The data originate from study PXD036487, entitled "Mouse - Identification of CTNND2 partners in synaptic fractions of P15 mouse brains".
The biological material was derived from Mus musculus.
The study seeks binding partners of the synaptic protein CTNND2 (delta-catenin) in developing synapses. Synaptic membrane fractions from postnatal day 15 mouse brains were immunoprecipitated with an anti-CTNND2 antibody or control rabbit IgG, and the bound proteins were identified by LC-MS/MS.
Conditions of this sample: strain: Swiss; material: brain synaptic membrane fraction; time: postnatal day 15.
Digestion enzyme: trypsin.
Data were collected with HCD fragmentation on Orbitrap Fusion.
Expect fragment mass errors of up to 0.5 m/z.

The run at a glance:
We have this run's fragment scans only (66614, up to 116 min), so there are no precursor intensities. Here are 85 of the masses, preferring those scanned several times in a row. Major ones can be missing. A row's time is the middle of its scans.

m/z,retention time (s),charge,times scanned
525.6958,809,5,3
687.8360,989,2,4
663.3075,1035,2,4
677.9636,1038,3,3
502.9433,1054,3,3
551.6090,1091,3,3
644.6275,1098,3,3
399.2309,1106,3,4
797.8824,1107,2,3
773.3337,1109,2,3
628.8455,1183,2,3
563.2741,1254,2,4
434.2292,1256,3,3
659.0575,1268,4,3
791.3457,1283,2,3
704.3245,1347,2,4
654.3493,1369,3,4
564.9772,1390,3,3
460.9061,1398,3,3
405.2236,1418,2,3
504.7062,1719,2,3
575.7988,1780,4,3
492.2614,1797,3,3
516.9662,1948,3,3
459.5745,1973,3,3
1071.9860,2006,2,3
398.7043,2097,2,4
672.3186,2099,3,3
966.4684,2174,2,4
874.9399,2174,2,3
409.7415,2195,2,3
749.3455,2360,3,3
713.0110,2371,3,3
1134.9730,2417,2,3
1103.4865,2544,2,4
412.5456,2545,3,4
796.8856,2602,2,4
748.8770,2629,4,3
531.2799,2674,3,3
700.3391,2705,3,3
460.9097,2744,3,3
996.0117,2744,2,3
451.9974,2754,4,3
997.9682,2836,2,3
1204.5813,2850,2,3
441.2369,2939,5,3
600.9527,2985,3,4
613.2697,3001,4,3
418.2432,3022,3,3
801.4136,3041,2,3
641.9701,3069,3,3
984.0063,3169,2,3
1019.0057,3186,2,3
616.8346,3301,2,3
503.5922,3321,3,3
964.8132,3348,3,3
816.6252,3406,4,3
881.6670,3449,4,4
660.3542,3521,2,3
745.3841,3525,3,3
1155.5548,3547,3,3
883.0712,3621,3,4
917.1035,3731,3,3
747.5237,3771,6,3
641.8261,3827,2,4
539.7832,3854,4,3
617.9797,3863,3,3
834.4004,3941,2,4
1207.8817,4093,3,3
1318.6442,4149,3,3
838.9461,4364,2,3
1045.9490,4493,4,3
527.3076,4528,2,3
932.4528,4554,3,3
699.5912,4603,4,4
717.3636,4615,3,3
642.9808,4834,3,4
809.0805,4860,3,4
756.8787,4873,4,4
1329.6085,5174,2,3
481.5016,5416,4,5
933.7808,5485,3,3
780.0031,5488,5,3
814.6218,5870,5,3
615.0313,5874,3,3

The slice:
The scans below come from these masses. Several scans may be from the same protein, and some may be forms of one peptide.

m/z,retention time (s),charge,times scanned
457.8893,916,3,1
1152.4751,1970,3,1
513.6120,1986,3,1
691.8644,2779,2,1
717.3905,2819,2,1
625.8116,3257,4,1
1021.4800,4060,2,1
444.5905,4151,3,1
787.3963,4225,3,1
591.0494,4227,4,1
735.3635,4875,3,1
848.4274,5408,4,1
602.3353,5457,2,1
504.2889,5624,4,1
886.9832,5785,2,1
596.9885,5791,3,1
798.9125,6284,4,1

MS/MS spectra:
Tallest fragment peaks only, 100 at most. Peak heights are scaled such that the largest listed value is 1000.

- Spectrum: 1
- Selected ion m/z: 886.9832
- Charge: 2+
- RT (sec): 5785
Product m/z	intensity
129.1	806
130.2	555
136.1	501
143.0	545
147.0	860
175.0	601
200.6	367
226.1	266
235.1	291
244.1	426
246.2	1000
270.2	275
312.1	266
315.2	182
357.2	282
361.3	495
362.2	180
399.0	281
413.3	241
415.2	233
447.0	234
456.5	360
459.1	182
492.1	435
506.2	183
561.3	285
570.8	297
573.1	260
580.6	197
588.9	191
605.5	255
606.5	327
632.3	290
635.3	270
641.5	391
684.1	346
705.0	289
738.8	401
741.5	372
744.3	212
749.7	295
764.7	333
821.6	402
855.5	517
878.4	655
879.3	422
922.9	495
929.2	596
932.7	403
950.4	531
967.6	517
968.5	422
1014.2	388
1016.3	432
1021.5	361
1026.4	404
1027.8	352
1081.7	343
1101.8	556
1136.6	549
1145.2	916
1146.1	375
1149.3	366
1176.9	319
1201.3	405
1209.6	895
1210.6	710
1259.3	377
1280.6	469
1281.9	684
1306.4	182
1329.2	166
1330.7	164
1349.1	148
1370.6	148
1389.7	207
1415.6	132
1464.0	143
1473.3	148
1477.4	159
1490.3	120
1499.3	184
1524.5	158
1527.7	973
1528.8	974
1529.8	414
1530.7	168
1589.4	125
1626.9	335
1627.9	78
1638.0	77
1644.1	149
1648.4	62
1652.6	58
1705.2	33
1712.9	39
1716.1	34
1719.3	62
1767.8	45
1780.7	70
Candidate: GVSILRDLINEAMDVK [high, 99%]
From: Serine/threonine-protein kinase 4 (Stk4, Q9JI11)
Explained peaks: 129.1 = a2 or y1-H2O | 147.0 = y1 | 226.1 = b3-H2O | 244.1 = b3 | 246.2 = y2 | 357.2 = b4 | 361.3 = y3 | 492.1 = y4 | 641.5 = b12++ | 741.5 = b7 | 878.4 = parent-H2O++ | 967.6 = b9 | 1081.7 = b10 | 1281.9 = b12 | 1527.7 = b14 | 1528.8 = b14 isotope | 1529.8 = y13 | 1530.7 = y13 isotope | 1626.9 = b15 | 1627.9 = b15 isotope | 1716.1 = y15

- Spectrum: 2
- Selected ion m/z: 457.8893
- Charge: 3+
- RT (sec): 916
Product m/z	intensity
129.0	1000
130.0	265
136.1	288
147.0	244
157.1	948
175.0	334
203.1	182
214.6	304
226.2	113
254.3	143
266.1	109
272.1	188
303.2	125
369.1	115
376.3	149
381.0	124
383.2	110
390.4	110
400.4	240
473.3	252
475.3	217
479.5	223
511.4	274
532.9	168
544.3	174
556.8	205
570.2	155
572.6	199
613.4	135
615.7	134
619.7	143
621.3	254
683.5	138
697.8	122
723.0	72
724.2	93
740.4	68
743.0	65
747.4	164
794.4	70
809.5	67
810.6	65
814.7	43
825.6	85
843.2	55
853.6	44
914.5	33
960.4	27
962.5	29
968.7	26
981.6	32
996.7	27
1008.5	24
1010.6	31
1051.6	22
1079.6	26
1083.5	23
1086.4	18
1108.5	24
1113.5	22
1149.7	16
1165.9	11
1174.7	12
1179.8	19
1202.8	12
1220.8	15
Candidate: no reliable match

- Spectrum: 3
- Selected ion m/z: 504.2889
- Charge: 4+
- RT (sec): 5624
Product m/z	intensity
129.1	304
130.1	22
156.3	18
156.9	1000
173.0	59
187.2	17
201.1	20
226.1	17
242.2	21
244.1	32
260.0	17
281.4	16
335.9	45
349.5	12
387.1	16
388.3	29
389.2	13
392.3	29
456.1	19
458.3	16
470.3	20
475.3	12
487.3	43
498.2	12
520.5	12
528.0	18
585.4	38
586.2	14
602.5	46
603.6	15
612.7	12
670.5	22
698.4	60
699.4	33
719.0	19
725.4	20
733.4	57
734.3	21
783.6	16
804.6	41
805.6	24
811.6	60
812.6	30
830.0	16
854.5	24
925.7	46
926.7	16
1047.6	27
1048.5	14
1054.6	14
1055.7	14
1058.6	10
Relative to scan 1, the neutral mass is about 241.17 Da heavier. Recurring here: scan 1's b3. Moved by the same mass: that scan's y1 to 388.3 (y3 here), y2 to 487.3 (y4 here), y4 to 733.4 (y6 here).
Candidate: GVSILRDLINEAMDVKLK [high, 99%]
From: Serine/threonine-protein kinase 4 (Stk4, Q9JI11)
Explained peaks: 129.1 = a2 or y1-H2O | 156.9 = b2 | 242.2 = y2-H2O | 244.1 = b3 | 388.3 = y3 | 487.3 = y4 | 733.4 = y6 | 734.3 = y6 isotope | 804.6 = y7 | 805.6 = y7 isotope | 854.5 = b8 | 925.7 = b17-H2O++ | 1047.6 = y9 | 1048.5 = y9 isotope

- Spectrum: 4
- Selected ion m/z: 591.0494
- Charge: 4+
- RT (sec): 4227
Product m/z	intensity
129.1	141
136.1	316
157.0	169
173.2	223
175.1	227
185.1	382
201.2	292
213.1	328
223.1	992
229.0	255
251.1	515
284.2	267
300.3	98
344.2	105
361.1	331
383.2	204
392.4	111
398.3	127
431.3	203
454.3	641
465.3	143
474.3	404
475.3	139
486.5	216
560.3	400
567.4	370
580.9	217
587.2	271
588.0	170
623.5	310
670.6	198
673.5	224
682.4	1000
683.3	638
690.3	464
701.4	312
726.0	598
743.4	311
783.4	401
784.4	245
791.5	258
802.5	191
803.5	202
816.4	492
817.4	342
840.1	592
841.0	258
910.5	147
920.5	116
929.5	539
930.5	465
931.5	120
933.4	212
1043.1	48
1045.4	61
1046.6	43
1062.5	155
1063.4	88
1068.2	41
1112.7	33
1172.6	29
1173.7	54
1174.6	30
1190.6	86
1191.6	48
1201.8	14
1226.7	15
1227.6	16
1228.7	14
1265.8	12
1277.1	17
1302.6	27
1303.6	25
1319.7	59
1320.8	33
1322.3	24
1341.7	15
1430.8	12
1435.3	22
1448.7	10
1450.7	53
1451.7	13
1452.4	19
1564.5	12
Candidate: RLLALDPMMEQEMEEIRQK at M+1 [high, 99%]
From: Serine/threonine-protein kinase 4 (Stk4, Q9JI11)
Explained peaks: 129.1 = a1 or y1-H2O | 284.2 = b5++ | 383.2 = b3 | 431.3 = y3 | 454.3 = b4 | 560.3 = y13+++ | 567.4 = b5 | 587.2 = y9-NH3++ or y9-H2O++ | 673.5 = y5 | 682.4 = b6 | 726.0 = y11++ | 791.5 = y12++ | 802.5 = y6 | 840.1 = y13++ | 910.5 = b8 | 933.4 = y7 | 1045.4 = y8-NH3 | 1046.6 = y8-NH3 isotope | 1062.5 = y8 | 1063.4 = y8 isotope | 1172.6 = y9-H2O | 1173.7 = y9-NH3 | 1174.6 = y9-NH3 isotope | 1190.6 = y9 | 1191.6 = y9 isotope | 1302.6 = y10-NH3 | 1303.6 = y10-NH3 isotope | 1319.7 = y10 | 1320.8 = y10 isotope | 1450.7 = y11 | 1451.7 = y11 isotope

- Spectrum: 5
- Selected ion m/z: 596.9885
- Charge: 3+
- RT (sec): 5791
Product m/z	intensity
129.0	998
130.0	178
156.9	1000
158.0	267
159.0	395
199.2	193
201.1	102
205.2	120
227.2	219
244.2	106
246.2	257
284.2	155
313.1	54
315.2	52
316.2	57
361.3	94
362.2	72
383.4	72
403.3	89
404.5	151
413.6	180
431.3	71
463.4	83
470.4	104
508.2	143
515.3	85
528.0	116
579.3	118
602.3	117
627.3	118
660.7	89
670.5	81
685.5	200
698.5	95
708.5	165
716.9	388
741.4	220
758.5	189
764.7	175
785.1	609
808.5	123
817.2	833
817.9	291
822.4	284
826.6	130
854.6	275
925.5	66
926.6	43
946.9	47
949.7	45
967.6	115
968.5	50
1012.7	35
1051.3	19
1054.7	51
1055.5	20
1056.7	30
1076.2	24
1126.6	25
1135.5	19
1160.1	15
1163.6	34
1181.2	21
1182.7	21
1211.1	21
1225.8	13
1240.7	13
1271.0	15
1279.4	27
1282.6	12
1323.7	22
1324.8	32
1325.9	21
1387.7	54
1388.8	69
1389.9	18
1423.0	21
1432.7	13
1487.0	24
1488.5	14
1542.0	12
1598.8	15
Relative to scan 1, this peptide measures about 15.99 Da heavier. The peaks in common include that scan's b3, b7, b9, y2 and y3. Shifted by that mass: that scan's y4 to 508.2.
Candidate: GVSILRDLINEAM[Oxidation]DVK [high, 99%]
From: Serine/threonine-protein kinase 4 (Stk4, Q9JI11)
Explained peaks: 129.0 = a2 or y1-H2O | 244.2 = b3 | 246.2 = y2 | 361.3 = y3 | 470.4 = b5 | 508.2 = y4 | 579.3 = y5 | 660.7 = y11++ | 708.5 = y6 or y12-NH3++ | 716.9 = y12++ | 741.4 = b7 | 817.2 = y14++ | 822.4 = y7 | 854.6 = b8 | 949.7 = b9-H2O | 967.6 = b9 | 968.5 = b9 isotope | 1163.6 = y10

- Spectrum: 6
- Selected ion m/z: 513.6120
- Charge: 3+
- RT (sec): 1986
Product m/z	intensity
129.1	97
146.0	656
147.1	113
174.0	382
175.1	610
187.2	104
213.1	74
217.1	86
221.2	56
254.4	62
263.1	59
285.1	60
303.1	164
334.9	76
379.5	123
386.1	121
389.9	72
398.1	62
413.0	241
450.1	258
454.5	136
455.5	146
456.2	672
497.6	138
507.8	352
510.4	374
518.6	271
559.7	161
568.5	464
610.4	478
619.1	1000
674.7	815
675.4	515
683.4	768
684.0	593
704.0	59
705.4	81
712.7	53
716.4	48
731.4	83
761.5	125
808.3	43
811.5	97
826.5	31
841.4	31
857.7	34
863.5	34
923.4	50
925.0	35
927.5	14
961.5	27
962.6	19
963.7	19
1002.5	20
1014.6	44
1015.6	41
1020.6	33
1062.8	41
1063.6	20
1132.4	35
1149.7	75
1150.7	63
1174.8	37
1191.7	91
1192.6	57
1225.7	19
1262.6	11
Candidate: [Acetyl]-METVQLRNPPRR [high, 99%]
From: Serine/threonine-protein kinase 4 (Stk4, Q9JI11)
Explained peaks: 146.0 = a1 | 174.0 = b1 | 175.1 = y1 | 263.1 = y4++ | 285.1 = b2-H2O | 303.1 = b2 | 379.5 = y9+++ | 386.1 = b3-H2O | 398.1 = y6++ | 413.0 = y10+++ | 454.5 = y7++ | 456.2 = y11+++ | 518.6 = y8++ | 568.5 = y9++ | 619.1 = y10++ | 1014.6 = b8

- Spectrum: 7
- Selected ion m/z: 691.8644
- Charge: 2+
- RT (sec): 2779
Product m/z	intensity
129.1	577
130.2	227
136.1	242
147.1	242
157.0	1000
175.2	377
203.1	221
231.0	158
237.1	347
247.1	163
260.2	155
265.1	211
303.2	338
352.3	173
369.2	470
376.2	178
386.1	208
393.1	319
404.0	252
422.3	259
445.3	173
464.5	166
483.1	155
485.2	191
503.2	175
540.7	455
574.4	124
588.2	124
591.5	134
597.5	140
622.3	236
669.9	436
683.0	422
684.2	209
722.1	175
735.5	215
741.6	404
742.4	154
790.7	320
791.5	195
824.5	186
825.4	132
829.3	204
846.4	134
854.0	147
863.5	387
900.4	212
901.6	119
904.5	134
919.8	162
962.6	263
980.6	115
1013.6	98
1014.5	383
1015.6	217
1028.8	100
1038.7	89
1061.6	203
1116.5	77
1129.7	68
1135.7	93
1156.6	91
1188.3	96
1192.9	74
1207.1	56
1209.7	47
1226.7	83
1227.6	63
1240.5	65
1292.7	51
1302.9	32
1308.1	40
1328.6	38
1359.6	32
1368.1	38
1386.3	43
Relative to scan 6, the neutral mass is about 156.10 Da lighter. The peaks in common include that scan's b2, b8 and y1. Moved by the same mass, divided by the ion's charge: scan 6's y10++ to 540.7 (y9++ here).
Candidate: [Acetyl]-METVQLRNPPR [fairly high, 90%]
From: Serine/threonine-protein kinase 4 (Stk4, Q9JI11)
Explained peaks: 157.0 = y1-H2O | 175.2 = y1 | 303.2 = b2 | 369.2 = y3 | 376.2 = a3 | 386.1 = b3-H2O | 404.0 = b3 | 483.1 = y4 | 485.2 = b4-H2O | 503.2 = b4 | 540.7 = y9++ | 622.3 = y5-NH3 | 683.0 = parent-H2O++ | 735.5 = y6-NH3 | 900.4 = b7 | 901.6 = b7 isotope | 962.6 = y8-NH3 | 1014.5 = b8 | 1015.6 = b8 isotope | 1209.7 = y10

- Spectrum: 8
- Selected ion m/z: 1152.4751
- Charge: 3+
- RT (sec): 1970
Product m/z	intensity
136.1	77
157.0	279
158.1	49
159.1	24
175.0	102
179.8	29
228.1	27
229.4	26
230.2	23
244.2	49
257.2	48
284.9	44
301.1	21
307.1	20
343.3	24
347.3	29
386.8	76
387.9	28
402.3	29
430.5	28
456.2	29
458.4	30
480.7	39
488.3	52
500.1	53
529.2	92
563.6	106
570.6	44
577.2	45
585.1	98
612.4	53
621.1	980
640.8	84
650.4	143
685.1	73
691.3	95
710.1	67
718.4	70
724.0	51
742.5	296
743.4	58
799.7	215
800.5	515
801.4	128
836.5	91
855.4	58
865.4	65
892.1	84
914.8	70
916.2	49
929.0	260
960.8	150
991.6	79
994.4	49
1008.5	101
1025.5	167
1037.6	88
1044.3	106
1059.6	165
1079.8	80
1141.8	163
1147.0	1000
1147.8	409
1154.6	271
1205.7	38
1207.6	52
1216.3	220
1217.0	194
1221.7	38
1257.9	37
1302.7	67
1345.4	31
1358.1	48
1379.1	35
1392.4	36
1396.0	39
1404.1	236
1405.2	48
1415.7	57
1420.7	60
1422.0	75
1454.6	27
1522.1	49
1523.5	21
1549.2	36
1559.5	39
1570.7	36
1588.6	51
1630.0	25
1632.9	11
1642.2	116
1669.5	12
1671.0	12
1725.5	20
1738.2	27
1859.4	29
Candidate: RQEAQQREVDQDDEENSEEDEMDSGTMVR [high, 99%]
From: Serine/threonine-protein kinase 4 (Stk4, Q9JI11)
Explained peaks: 157.0 = y1-H2O | 175.0 = y1 | 488.3 = y4-H2O | 563.6 = b9++ or y5 | 621.1 = b10++ | 650.4 = y6 | 685.1 = b11++ | 742.5 = b12++ | 800.5 = y14++ | 892.1 = b22-H2O+++ or b22-NH3+++ | 929.0 = b15++ | 1008.5 = b8-H2O or y9-NH3 | 1025.5 = y9 | 1044.3 = y18++ | 1216.3 = b20++ | 1358.1 = y23++

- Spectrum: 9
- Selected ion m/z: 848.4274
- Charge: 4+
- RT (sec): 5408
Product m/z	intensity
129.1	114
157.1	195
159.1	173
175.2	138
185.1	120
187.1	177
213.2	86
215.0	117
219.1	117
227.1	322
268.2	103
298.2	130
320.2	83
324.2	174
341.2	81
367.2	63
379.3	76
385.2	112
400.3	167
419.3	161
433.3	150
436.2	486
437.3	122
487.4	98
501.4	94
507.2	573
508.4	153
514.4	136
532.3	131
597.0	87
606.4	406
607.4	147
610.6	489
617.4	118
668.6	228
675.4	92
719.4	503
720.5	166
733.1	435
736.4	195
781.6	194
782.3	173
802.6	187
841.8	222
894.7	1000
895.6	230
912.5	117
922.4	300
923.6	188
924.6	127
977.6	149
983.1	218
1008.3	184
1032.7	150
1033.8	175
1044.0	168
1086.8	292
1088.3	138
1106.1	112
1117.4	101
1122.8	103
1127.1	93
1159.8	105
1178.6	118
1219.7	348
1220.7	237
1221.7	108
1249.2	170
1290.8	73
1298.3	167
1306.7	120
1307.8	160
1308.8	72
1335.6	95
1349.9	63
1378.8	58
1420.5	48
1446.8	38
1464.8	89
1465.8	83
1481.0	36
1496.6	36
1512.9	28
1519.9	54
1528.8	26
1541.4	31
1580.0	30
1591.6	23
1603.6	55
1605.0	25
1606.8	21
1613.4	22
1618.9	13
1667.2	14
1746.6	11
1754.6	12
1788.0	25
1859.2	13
Candidate: RLSIFADKAFADEPPEPEASPSLWEIEFAK [fairly high, 90%]
From: Small ribosomal subunit protein mS31 (Mrps31, Q61733)
Explained peaks: 129.1 = a1 or y1-H2O | 159.1 = imm(W) | 597.0 = b16+++ | 610.6 = y10++ or b11++ | 617.4 = b5 | 668.6 = b12++ | 733.1 = b13++ | 736.4 = y6 | 781.6 = b14++ | 802.6 = y14++ | 894.7 = b16++ | 922.4 = y7 | 923.6 = y7 isotope | 1086.8 = b20++ | 1122.8 = y9 | 1178.6 = b22++ | 1219.7 = y10 | 1306.7 = y11 | 1307.8 = a12 | 1335.6 = b12 | 1378.8 = y25-H2O++ | 1446.8 = b13-H2O | 1464.8 = b13 | 1465.8 = b13 isotope | 1603.6 = y14 | 1788.0 = b16

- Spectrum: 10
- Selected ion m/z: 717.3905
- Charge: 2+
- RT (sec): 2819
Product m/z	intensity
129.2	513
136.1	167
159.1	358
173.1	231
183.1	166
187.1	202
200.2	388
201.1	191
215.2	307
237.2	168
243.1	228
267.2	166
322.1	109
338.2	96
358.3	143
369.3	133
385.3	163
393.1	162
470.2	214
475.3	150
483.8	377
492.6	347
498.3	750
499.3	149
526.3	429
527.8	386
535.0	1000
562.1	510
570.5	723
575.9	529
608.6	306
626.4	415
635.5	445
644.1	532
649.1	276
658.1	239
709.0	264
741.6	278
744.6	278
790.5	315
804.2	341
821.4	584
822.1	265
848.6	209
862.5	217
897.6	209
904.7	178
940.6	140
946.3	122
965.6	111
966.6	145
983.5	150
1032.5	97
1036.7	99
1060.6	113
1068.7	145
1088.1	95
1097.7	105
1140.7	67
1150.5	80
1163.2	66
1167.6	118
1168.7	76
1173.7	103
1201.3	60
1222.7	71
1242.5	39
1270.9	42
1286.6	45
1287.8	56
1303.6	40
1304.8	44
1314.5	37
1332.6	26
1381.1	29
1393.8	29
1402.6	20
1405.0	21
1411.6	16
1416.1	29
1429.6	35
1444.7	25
Candidate: RDILKENNIAFT [high, 98%]
From: Small ribosomal subunit protein mS31 (Mrps31, Q61733)
Explained peaks: 129.2 = a1 | 267.2 = y2 | 338.2 = y3 | 385.3 = b3 | 470.2 = a4 | 492.6 = b8++ | 498.3 = b4 | 499.3 = b4 isotope | 626.4 = b5 | 658.1 = b11++ | 965.6 = b8-H2O | 966.6 = b8-NH3 | 983.5 = b8 | 1032.5 = y9-NH3 | 1150.5 = b10-NH3 | 1167.6 = b10 | 1168.7 = b10 isotope | 1286.6 = a11 | 1314.5 = b11

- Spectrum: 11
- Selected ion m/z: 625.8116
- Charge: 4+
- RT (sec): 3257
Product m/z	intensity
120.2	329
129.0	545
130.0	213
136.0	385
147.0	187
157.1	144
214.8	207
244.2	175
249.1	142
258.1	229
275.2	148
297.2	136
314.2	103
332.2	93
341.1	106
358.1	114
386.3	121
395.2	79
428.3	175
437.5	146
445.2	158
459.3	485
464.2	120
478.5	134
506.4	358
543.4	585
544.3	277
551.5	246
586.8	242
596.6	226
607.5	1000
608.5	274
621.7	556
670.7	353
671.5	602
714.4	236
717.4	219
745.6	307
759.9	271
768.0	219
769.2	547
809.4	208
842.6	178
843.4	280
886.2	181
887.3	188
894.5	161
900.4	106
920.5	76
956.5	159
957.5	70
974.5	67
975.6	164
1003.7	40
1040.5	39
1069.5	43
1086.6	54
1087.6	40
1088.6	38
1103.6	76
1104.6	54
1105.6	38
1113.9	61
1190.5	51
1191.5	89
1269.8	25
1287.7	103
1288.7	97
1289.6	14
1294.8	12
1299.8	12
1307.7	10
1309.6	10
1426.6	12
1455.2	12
Candidate: RRDETMQPAKPSFLEYFEQK [high, 99%]
From: Serine/threonine-protein kinase 4 (Stk4, Q9JI11)
Explained peaks: 120.2 = imm(F) | 129.0 = a1 or y1-H2O | 136.0 = imm(Y) | 147.0 = y1 | 157.1 = b2++ | 214.8 = b3++ | 258.1 = y2-NH3 | 275.2 = y2 | 386.3 = y3-H2O or b6-H2O++ | 395.2 = b6++ | 428.3 = b3 | 459.3 = b7++ | 543.4 = b9++ | 551.5 = y4 | 596.6 = b15+++ | 607.5 = b10++ | 621.7 = parent-H2O++++ | 714.4 = y5 | 843.4 = y6 | 900.4 = b7-NH3 | 956.5 = y7 | 957.5 = y7 isotope | 975.6 = b16++ | 1086.6 = y8-NH3 | 1087.6 = y8-NH3 isotope | 1103.6 = y8 | 1113.9 = b18++ | 1190.5 = y9 | 1269.8 = y10-H2O | 1287.7 = y10 | 1288.7 = y10 isotope

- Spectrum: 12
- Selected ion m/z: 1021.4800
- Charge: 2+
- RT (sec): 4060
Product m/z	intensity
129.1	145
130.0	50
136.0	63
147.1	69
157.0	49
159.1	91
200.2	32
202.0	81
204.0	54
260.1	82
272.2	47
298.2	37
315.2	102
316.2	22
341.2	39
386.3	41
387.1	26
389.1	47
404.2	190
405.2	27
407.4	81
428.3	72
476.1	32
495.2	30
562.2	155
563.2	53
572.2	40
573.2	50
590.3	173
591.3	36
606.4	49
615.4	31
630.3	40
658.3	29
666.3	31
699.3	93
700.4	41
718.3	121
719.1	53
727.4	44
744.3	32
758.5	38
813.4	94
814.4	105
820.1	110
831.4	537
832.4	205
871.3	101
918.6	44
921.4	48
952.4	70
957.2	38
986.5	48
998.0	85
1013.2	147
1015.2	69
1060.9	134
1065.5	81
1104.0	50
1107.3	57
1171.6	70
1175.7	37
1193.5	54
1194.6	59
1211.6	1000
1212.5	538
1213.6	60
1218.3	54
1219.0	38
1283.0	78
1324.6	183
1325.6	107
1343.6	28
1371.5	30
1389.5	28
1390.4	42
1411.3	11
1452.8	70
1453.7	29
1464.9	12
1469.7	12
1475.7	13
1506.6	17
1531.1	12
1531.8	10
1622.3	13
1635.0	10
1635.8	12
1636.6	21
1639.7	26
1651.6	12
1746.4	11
Candidate: NSSDWKIPQDGDYEFLK [high, 99%]
From: Serine/threonine-protein kinase 4 (Stk4, Q9JI11)
Explained peaks: 129.1 = y1-H2O | 136.0 = imm(Y) | 147.1 = y1 | 159.1 = imm(W) | 202.0 = b2 | 260.1 = y2 | 272.2 = b3-NH3 | 386.3 = b4-H2O | 389.1 = y3-H2O | 404.2 = b4 | 405.2 = b4 isotope | 407.4 = y3 | 562.2 = a5 | 572.2 = b5-H2O | 573.2 = b5-NH3 | 590.3 = b5 | 591.3 = b5 isotope | 699.3 = y5 | 718.3 = b6 | 813.4 = b7-H2O | 814.4 = y6 or b7-NH3 | 820.1 = y13++ | 831.4 = b7 | 832.4 = b7 isotope | 871.3 = y7 | 986.5 = y8 | 1171.6 = b10 | 1193.5 = y10-H2O | 1194.6 = y10-NH3 | 1211.6 = y10 | 1212.5 = y10 isotope | 1324.6 = y11 | 1343.6 = b12 | 1452.8 = y12 | 1453.7 = y12 isotope | 1506.6 = b13 | 1635.8 = b14

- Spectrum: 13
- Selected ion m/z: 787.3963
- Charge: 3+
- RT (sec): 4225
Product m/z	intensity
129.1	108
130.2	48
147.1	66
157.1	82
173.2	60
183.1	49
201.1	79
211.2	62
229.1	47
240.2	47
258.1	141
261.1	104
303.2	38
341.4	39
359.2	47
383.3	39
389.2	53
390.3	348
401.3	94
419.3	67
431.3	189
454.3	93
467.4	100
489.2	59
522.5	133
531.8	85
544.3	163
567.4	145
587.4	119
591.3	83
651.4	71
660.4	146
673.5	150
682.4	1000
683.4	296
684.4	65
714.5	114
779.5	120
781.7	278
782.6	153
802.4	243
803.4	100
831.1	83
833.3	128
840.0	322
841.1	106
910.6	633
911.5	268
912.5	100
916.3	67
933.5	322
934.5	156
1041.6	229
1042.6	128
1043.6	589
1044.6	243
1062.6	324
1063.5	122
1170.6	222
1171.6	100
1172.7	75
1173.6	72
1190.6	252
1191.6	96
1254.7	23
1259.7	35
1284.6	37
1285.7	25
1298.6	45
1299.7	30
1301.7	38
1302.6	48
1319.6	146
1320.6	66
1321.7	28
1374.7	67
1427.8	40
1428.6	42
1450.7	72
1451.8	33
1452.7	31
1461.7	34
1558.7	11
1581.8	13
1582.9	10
Candidate: RLLALDPMMEQEMEEIRQK [high, 99%]
From: Serine/threonine-protein kinase 4 (Stk4, Q9JI11)
Explained peaks: 129.1 = a1 or y1-H2O | 147.1 = y1 | 258.1 = y2-NH3 | 383.3 = b3 | 390.3 = b7++ | 431.3 = y3 | 454.3 = b4 | 467.4 = y7++ | 531.8 = y8++ | 544.3 = y4 | 567.4 = b5 | 651.4 = y10-H2O++ | 660.4 = y10++ | 673.5 = y5 | 682.4 = b6 | 683.4 = b6 isotope | 714.5 = b12++ | 779.5 = b7 | 781.7 = parent-H2O+++ | 802.4 = y6 | 803.4 = y6 isotope | 831.1 = y13-H2O++ | 840.0 = y13++ | 910.6 = b8 | 911.5 = b8 isotope | 933.5 = y7 | 934.5 = y7 isotope | 1041.6 = b9 | 1042.6 = b9 isotope | 1043.6 = b17++ | 1062.6 = y8 | 1063.5 = y8 isotope | 1170.6 = b10 | 1171.6 = b10 isotope | 1190.6 = y9 | 1191.6 = y9 isotope | 1298.6 = b11 | 1299.7 = b11 isotope | 1301.7 = y10-H2O | 1302.6 = y10-NH3 | 1319.6 = y10 | 1320.6 = y10 isotope | 1427.8 = b12 | 1428.6 = b12 isotope | 1450.7 = y11 | 1451.8 = y11 isotope | 1558.7 = b13 | 1581.8 = y12 | 1582.9 = y12 isotope

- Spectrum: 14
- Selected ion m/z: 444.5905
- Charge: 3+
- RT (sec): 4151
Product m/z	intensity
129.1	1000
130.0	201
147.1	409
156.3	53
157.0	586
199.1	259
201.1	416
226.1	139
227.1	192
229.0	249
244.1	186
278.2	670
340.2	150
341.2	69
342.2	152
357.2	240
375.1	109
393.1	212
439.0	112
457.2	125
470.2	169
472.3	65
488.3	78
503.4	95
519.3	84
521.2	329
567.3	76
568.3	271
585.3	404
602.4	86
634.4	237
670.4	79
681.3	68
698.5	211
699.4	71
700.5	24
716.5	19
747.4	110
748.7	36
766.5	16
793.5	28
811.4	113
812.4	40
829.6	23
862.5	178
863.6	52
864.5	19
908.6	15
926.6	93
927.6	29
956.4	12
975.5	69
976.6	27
Candidate: KDLLDIIKDMK [high, 99%]
From: Small ribosomal subunit protein mS31 (Mrps31, Q61733)
Explained peaks: 129.1 = y1-H2O | 147.1 = y1 | 226.1 = b2-H2O | 227.1 = b2-NH3 | 244.1 = b2 | 278.2 = y2 | 340.2 = b3-NH3 | 357.2 = b3 | 375.1 = y3-H2O | 393.1 = y3 | 470.2 = b4 or b8++ | 488.3 = y8++ | 521.2 = y4 | 567.3 = b5-H2O | 568.3 = b5-NH3 | 585.3 = b5 | 602.4 = y10++ | 634.4 = y5 | 681.3 = b6-NH3 | 698.5 = b6 | 699.4 = b6 isotope | 747.4 = y6 | 793.5 = b7-H2O | 811.4 = b7 | 812.4 = b7 isotope | 862.5 = y7 | 863.6 = y7 isotope | 975.5 = y8 | 976.6 = y8 isotope

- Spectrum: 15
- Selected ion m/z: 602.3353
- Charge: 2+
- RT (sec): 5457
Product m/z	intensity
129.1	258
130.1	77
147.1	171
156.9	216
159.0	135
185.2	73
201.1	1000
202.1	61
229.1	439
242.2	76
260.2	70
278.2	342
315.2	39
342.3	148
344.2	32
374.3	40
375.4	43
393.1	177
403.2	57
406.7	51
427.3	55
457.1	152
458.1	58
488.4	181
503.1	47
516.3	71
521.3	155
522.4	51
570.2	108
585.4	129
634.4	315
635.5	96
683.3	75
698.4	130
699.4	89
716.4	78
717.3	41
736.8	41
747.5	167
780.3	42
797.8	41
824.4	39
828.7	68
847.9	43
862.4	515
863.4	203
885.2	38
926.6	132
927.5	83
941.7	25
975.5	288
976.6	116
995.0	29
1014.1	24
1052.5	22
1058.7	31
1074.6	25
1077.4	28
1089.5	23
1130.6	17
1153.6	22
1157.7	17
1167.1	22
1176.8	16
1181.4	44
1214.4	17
Compared with scan 14, this peptide measures about 128.09 Da lighter. Recurring here: scan 14's y2, y3, y4, y5, y6, y7, y8 and y8++. Shifted by that mass: scan 14's b3 to 229.1 (b2 here), b5 to 457.1 (b4 here), b6 to 570.2 (b5 here), b7 to 683.3 (b6 here).
Candidate: DLLDIIKDMK [high, 99%]
From: Small ribosomal subunit protein mS31 (Mrps31, Q61733)
Explained peaks: 129.1 = y1-H2O | 147.1 = y1 | 201.1 = a2 | 229.1 = b2 | 278.2 = y2 | 342.3 = b3 | 374.3 = y6++ | 393.1 = y3 | 457.1 = b4 | 458.1 = b4 isotope | 488.4 = y8++ | 521.3 = y4 | 522.4 = y4 isotope | 570.2 = b5 | 634.4 = y5 | 635.5 = y5 isotope | 683.3 = b6 | 747.5 = y6 | 862.4 = y7 | 863.4 = y7 isotope | 926.6 = b8 | 927.5 = b8 isotope | 975.5 = y8 | 976.6 = y8 isotope

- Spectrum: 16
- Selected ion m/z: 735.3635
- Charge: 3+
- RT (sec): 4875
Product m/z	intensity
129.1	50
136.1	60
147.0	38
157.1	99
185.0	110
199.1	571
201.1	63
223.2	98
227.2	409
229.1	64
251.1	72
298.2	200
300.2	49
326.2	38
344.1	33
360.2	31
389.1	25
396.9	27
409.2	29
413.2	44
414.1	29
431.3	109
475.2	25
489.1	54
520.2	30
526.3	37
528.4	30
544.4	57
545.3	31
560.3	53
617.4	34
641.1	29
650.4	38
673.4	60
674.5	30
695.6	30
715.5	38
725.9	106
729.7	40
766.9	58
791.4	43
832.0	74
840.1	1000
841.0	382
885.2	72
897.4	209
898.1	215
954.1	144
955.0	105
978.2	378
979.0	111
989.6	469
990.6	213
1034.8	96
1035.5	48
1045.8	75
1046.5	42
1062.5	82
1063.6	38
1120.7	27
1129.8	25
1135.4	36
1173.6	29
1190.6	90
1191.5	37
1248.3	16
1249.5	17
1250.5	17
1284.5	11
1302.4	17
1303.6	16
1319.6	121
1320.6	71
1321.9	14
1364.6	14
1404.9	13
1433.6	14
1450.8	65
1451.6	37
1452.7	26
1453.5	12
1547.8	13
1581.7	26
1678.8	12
Relative to scan 13, this peptide measures about 156.10 Da lighter. The peaks in common include that scan's y3, y4, y5, y8, y9, y10, y12 and y13++. Shifted by that mass: that scan's b3 to 227.2 (b2 here), b4 to 298.2 (b3 here), b6 to 526.3 (b5 here).
Candidate: LLALDPMMEQEMEEIRQK [high, 99%]
From: Serine/threonine-protein kinase 4 (Stk4, Q9JI11)
Explained peaks: 129.1 = y1-H2O | 147.0 = y1 | 199.1 = a2 | 227.2 = b2 | 298.2 = b3 | 413.2 = y3-H2O | 431.3 = y3 | 526.3 = b5 | 544.4 = y4 | 673.4 = y5 | 674.5 = y5 isotope | 725.9 = y11++ | 791.4 = y12++ | 840.1 = y13++ | 897.4 = y14++ | 954.1 = y15++ | 989.6 = y16++ | 1062.5 = y8 | 1063.6 = y8 isotope | 1190.6 = y9 | 1191.5 = y9 isotope | 1319.6 = y10 | 1320.6 = y10 isotope | 1581.7 = y12 | 1678.8 = y13

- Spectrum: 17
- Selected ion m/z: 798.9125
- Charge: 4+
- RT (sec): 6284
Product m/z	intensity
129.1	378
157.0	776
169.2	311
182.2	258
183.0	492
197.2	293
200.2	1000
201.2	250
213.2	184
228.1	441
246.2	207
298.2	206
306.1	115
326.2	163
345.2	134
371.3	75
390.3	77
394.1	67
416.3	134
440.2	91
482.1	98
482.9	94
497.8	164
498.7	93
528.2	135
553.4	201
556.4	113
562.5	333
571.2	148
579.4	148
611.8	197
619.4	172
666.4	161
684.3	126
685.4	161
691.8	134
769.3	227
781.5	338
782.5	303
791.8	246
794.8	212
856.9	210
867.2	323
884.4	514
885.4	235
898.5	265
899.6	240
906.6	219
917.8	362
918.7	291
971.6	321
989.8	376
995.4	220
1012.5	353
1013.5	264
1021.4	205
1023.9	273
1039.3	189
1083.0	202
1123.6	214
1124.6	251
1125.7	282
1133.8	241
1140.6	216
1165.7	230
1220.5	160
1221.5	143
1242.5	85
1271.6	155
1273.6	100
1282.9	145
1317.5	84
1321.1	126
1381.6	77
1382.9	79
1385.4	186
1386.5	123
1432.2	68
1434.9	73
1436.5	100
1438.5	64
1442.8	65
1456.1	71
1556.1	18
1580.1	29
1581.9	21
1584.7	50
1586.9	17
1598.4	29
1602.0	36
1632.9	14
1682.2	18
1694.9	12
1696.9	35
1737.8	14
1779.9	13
Candidate: QVPVESDLQEIIKEISIMQQCDSPHVVK [fairly high, 90%]; or VQPVESDLQEIIKEISIMQQCDSPHVVK [very low, 10%]
From: Serine/threonine-protein kinase 4 (Stk4, Q9JI11)
Explained peaks, assuming the first: 129.1 = y1-H2O | 200.2 = a2 | 228.1 = b2 | 246.2 = y2 | 345.2 = y3 | 553.4 = b5 | 579.4 = y5 | 666.4 = y6 | 781.5 = y7 | 884.4 = y8 | 885.4 = y8 isotope | 995.4 = y9-NH3 | 1012.5 = y9 | 1013.5 = y9 isotope | 1123.6 = y10-NH3 | 1125.7 = b10 | 1140.6 = y10 | 1271.6 = y11 | 1321.1 = y23++ | 1385.4 = y24++ | 1434.9 = y25++ | 1584.7 = y14 | 1696.9 = y15-NH3

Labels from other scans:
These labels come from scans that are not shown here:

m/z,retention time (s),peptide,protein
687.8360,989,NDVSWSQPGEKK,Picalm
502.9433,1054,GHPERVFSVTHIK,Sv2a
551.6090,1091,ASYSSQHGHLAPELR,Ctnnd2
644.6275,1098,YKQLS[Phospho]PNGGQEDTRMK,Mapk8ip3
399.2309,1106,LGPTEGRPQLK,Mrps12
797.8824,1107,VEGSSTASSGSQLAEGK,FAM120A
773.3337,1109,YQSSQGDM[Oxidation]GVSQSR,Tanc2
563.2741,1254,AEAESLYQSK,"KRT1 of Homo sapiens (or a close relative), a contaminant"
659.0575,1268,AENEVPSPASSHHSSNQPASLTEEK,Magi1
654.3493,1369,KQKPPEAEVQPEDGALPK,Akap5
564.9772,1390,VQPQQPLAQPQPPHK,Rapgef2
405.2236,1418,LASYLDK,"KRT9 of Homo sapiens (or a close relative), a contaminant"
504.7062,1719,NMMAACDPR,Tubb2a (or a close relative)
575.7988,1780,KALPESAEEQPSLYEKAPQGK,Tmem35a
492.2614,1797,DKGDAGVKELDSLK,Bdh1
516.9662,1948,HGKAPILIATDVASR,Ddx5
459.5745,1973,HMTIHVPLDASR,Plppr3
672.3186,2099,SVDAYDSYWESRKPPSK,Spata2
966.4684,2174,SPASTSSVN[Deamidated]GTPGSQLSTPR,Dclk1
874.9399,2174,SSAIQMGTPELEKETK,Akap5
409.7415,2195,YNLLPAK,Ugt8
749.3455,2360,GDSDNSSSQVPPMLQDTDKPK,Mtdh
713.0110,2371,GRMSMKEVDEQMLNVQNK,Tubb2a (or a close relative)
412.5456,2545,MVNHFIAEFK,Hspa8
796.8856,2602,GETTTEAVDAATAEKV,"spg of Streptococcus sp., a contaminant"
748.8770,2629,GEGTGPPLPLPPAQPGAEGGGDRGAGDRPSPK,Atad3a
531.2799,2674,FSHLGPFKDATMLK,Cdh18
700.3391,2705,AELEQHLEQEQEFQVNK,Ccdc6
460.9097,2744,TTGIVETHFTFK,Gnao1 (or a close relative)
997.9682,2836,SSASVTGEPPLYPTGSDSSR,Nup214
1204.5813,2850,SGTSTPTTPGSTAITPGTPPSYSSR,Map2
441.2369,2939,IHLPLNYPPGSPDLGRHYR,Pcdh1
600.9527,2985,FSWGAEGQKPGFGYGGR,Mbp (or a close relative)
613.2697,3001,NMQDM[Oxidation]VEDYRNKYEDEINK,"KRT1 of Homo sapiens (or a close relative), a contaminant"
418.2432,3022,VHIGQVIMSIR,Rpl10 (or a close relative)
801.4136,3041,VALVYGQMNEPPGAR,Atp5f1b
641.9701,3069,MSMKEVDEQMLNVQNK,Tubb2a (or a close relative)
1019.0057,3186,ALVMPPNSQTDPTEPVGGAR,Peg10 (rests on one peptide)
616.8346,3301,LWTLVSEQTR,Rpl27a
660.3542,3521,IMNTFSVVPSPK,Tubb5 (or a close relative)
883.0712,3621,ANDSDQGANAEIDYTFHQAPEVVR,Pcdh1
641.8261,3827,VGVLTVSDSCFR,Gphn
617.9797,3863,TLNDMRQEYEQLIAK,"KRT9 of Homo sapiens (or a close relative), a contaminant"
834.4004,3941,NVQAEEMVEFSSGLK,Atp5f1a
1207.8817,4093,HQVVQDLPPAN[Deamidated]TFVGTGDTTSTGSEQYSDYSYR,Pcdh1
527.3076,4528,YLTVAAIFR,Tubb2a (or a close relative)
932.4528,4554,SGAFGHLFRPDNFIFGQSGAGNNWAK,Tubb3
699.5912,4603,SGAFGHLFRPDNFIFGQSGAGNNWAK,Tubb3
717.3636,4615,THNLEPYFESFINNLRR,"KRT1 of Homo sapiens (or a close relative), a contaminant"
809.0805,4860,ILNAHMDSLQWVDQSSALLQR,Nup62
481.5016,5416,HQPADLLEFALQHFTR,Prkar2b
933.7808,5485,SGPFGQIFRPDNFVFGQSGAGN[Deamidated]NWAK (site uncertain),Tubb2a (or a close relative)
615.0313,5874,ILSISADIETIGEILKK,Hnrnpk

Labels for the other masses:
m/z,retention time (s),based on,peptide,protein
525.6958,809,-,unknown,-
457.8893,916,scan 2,unknown,-
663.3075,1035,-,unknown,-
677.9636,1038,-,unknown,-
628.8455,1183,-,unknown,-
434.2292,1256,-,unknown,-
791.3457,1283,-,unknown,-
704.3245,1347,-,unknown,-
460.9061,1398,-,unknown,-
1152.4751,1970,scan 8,RQEAQQREVDQDDEENSEEDEMDSGTMVR,Stk4
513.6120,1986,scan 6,[Acetyl]-METVQLRNPPRR,Stk4
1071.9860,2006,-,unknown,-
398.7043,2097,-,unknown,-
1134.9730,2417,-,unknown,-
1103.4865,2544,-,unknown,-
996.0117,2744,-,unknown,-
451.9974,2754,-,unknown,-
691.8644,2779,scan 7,[Acetyl]-METVQLRNPPR,Stk4
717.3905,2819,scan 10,RDILKENNIAFT,Mrps31
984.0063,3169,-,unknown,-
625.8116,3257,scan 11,RRDETMQPAKPSFLEYFEQK,Stk4
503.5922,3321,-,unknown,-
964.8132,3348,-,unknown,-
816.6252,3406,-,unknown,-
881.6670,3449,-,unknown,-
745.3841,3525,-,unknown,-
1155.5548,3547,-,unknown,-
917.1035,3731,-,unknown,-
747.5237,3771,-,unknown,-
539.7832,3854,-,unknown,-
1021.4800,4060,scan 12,NSSDWKIPQDGDYEFLK,Stk4
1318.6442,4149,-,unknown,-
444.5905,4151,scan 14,KDLLDIIKDMK,Mrps31
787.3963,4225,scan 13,RLLALDPMMEQEMEEIRQK,Stk4
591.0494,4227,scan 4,RLLALDPMMEQEMEEIRQK at M+1,Stk4
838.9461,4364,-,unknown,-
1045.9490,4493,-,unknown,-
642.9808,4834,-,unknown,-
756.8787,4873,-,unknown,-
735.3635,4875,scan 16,LLALDPMMEQEMEEIRQK,Stk4
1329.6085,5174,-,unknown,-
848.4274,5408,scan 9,RLSIFADKAFADEPPEPEASPSLWEIEFAK,Mrps31
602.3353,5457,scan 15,DLLDIIKDMK,Mrps31
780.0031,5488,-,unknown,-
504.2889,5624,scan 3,GVSILRDLINEAMDVKLK,Stk4
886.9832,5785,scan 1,GVSILRDLINEAMDVK,Stk4
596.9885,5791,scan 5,GVSILRDLINEAM[Oxidation]DVK,Stk4
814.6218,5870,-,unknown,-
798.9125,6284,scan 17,QVPVESDLQEIIKEISIMQQCDSPHVVK,Stk4

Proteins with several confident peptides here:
- Scans 1, 3, 4, 5, 6, 7, 8, 11, 12, 13, 16 and 17: 10 peptides of Serine/threonine-protein kinase 4 (Stk4, Q9JI11). These scans cover residues 1-12, 60-87, 286-332, 383-402, 421-437 and 447-465 of its 487 residues.
- Scans 9, 10, 14 and 15: 4 peptides of Small ribosomal subunit protein mS31 (Mrps31, Q61733). These scans cover residues 86-96, 244-273 and 373-384 of its 384 residues.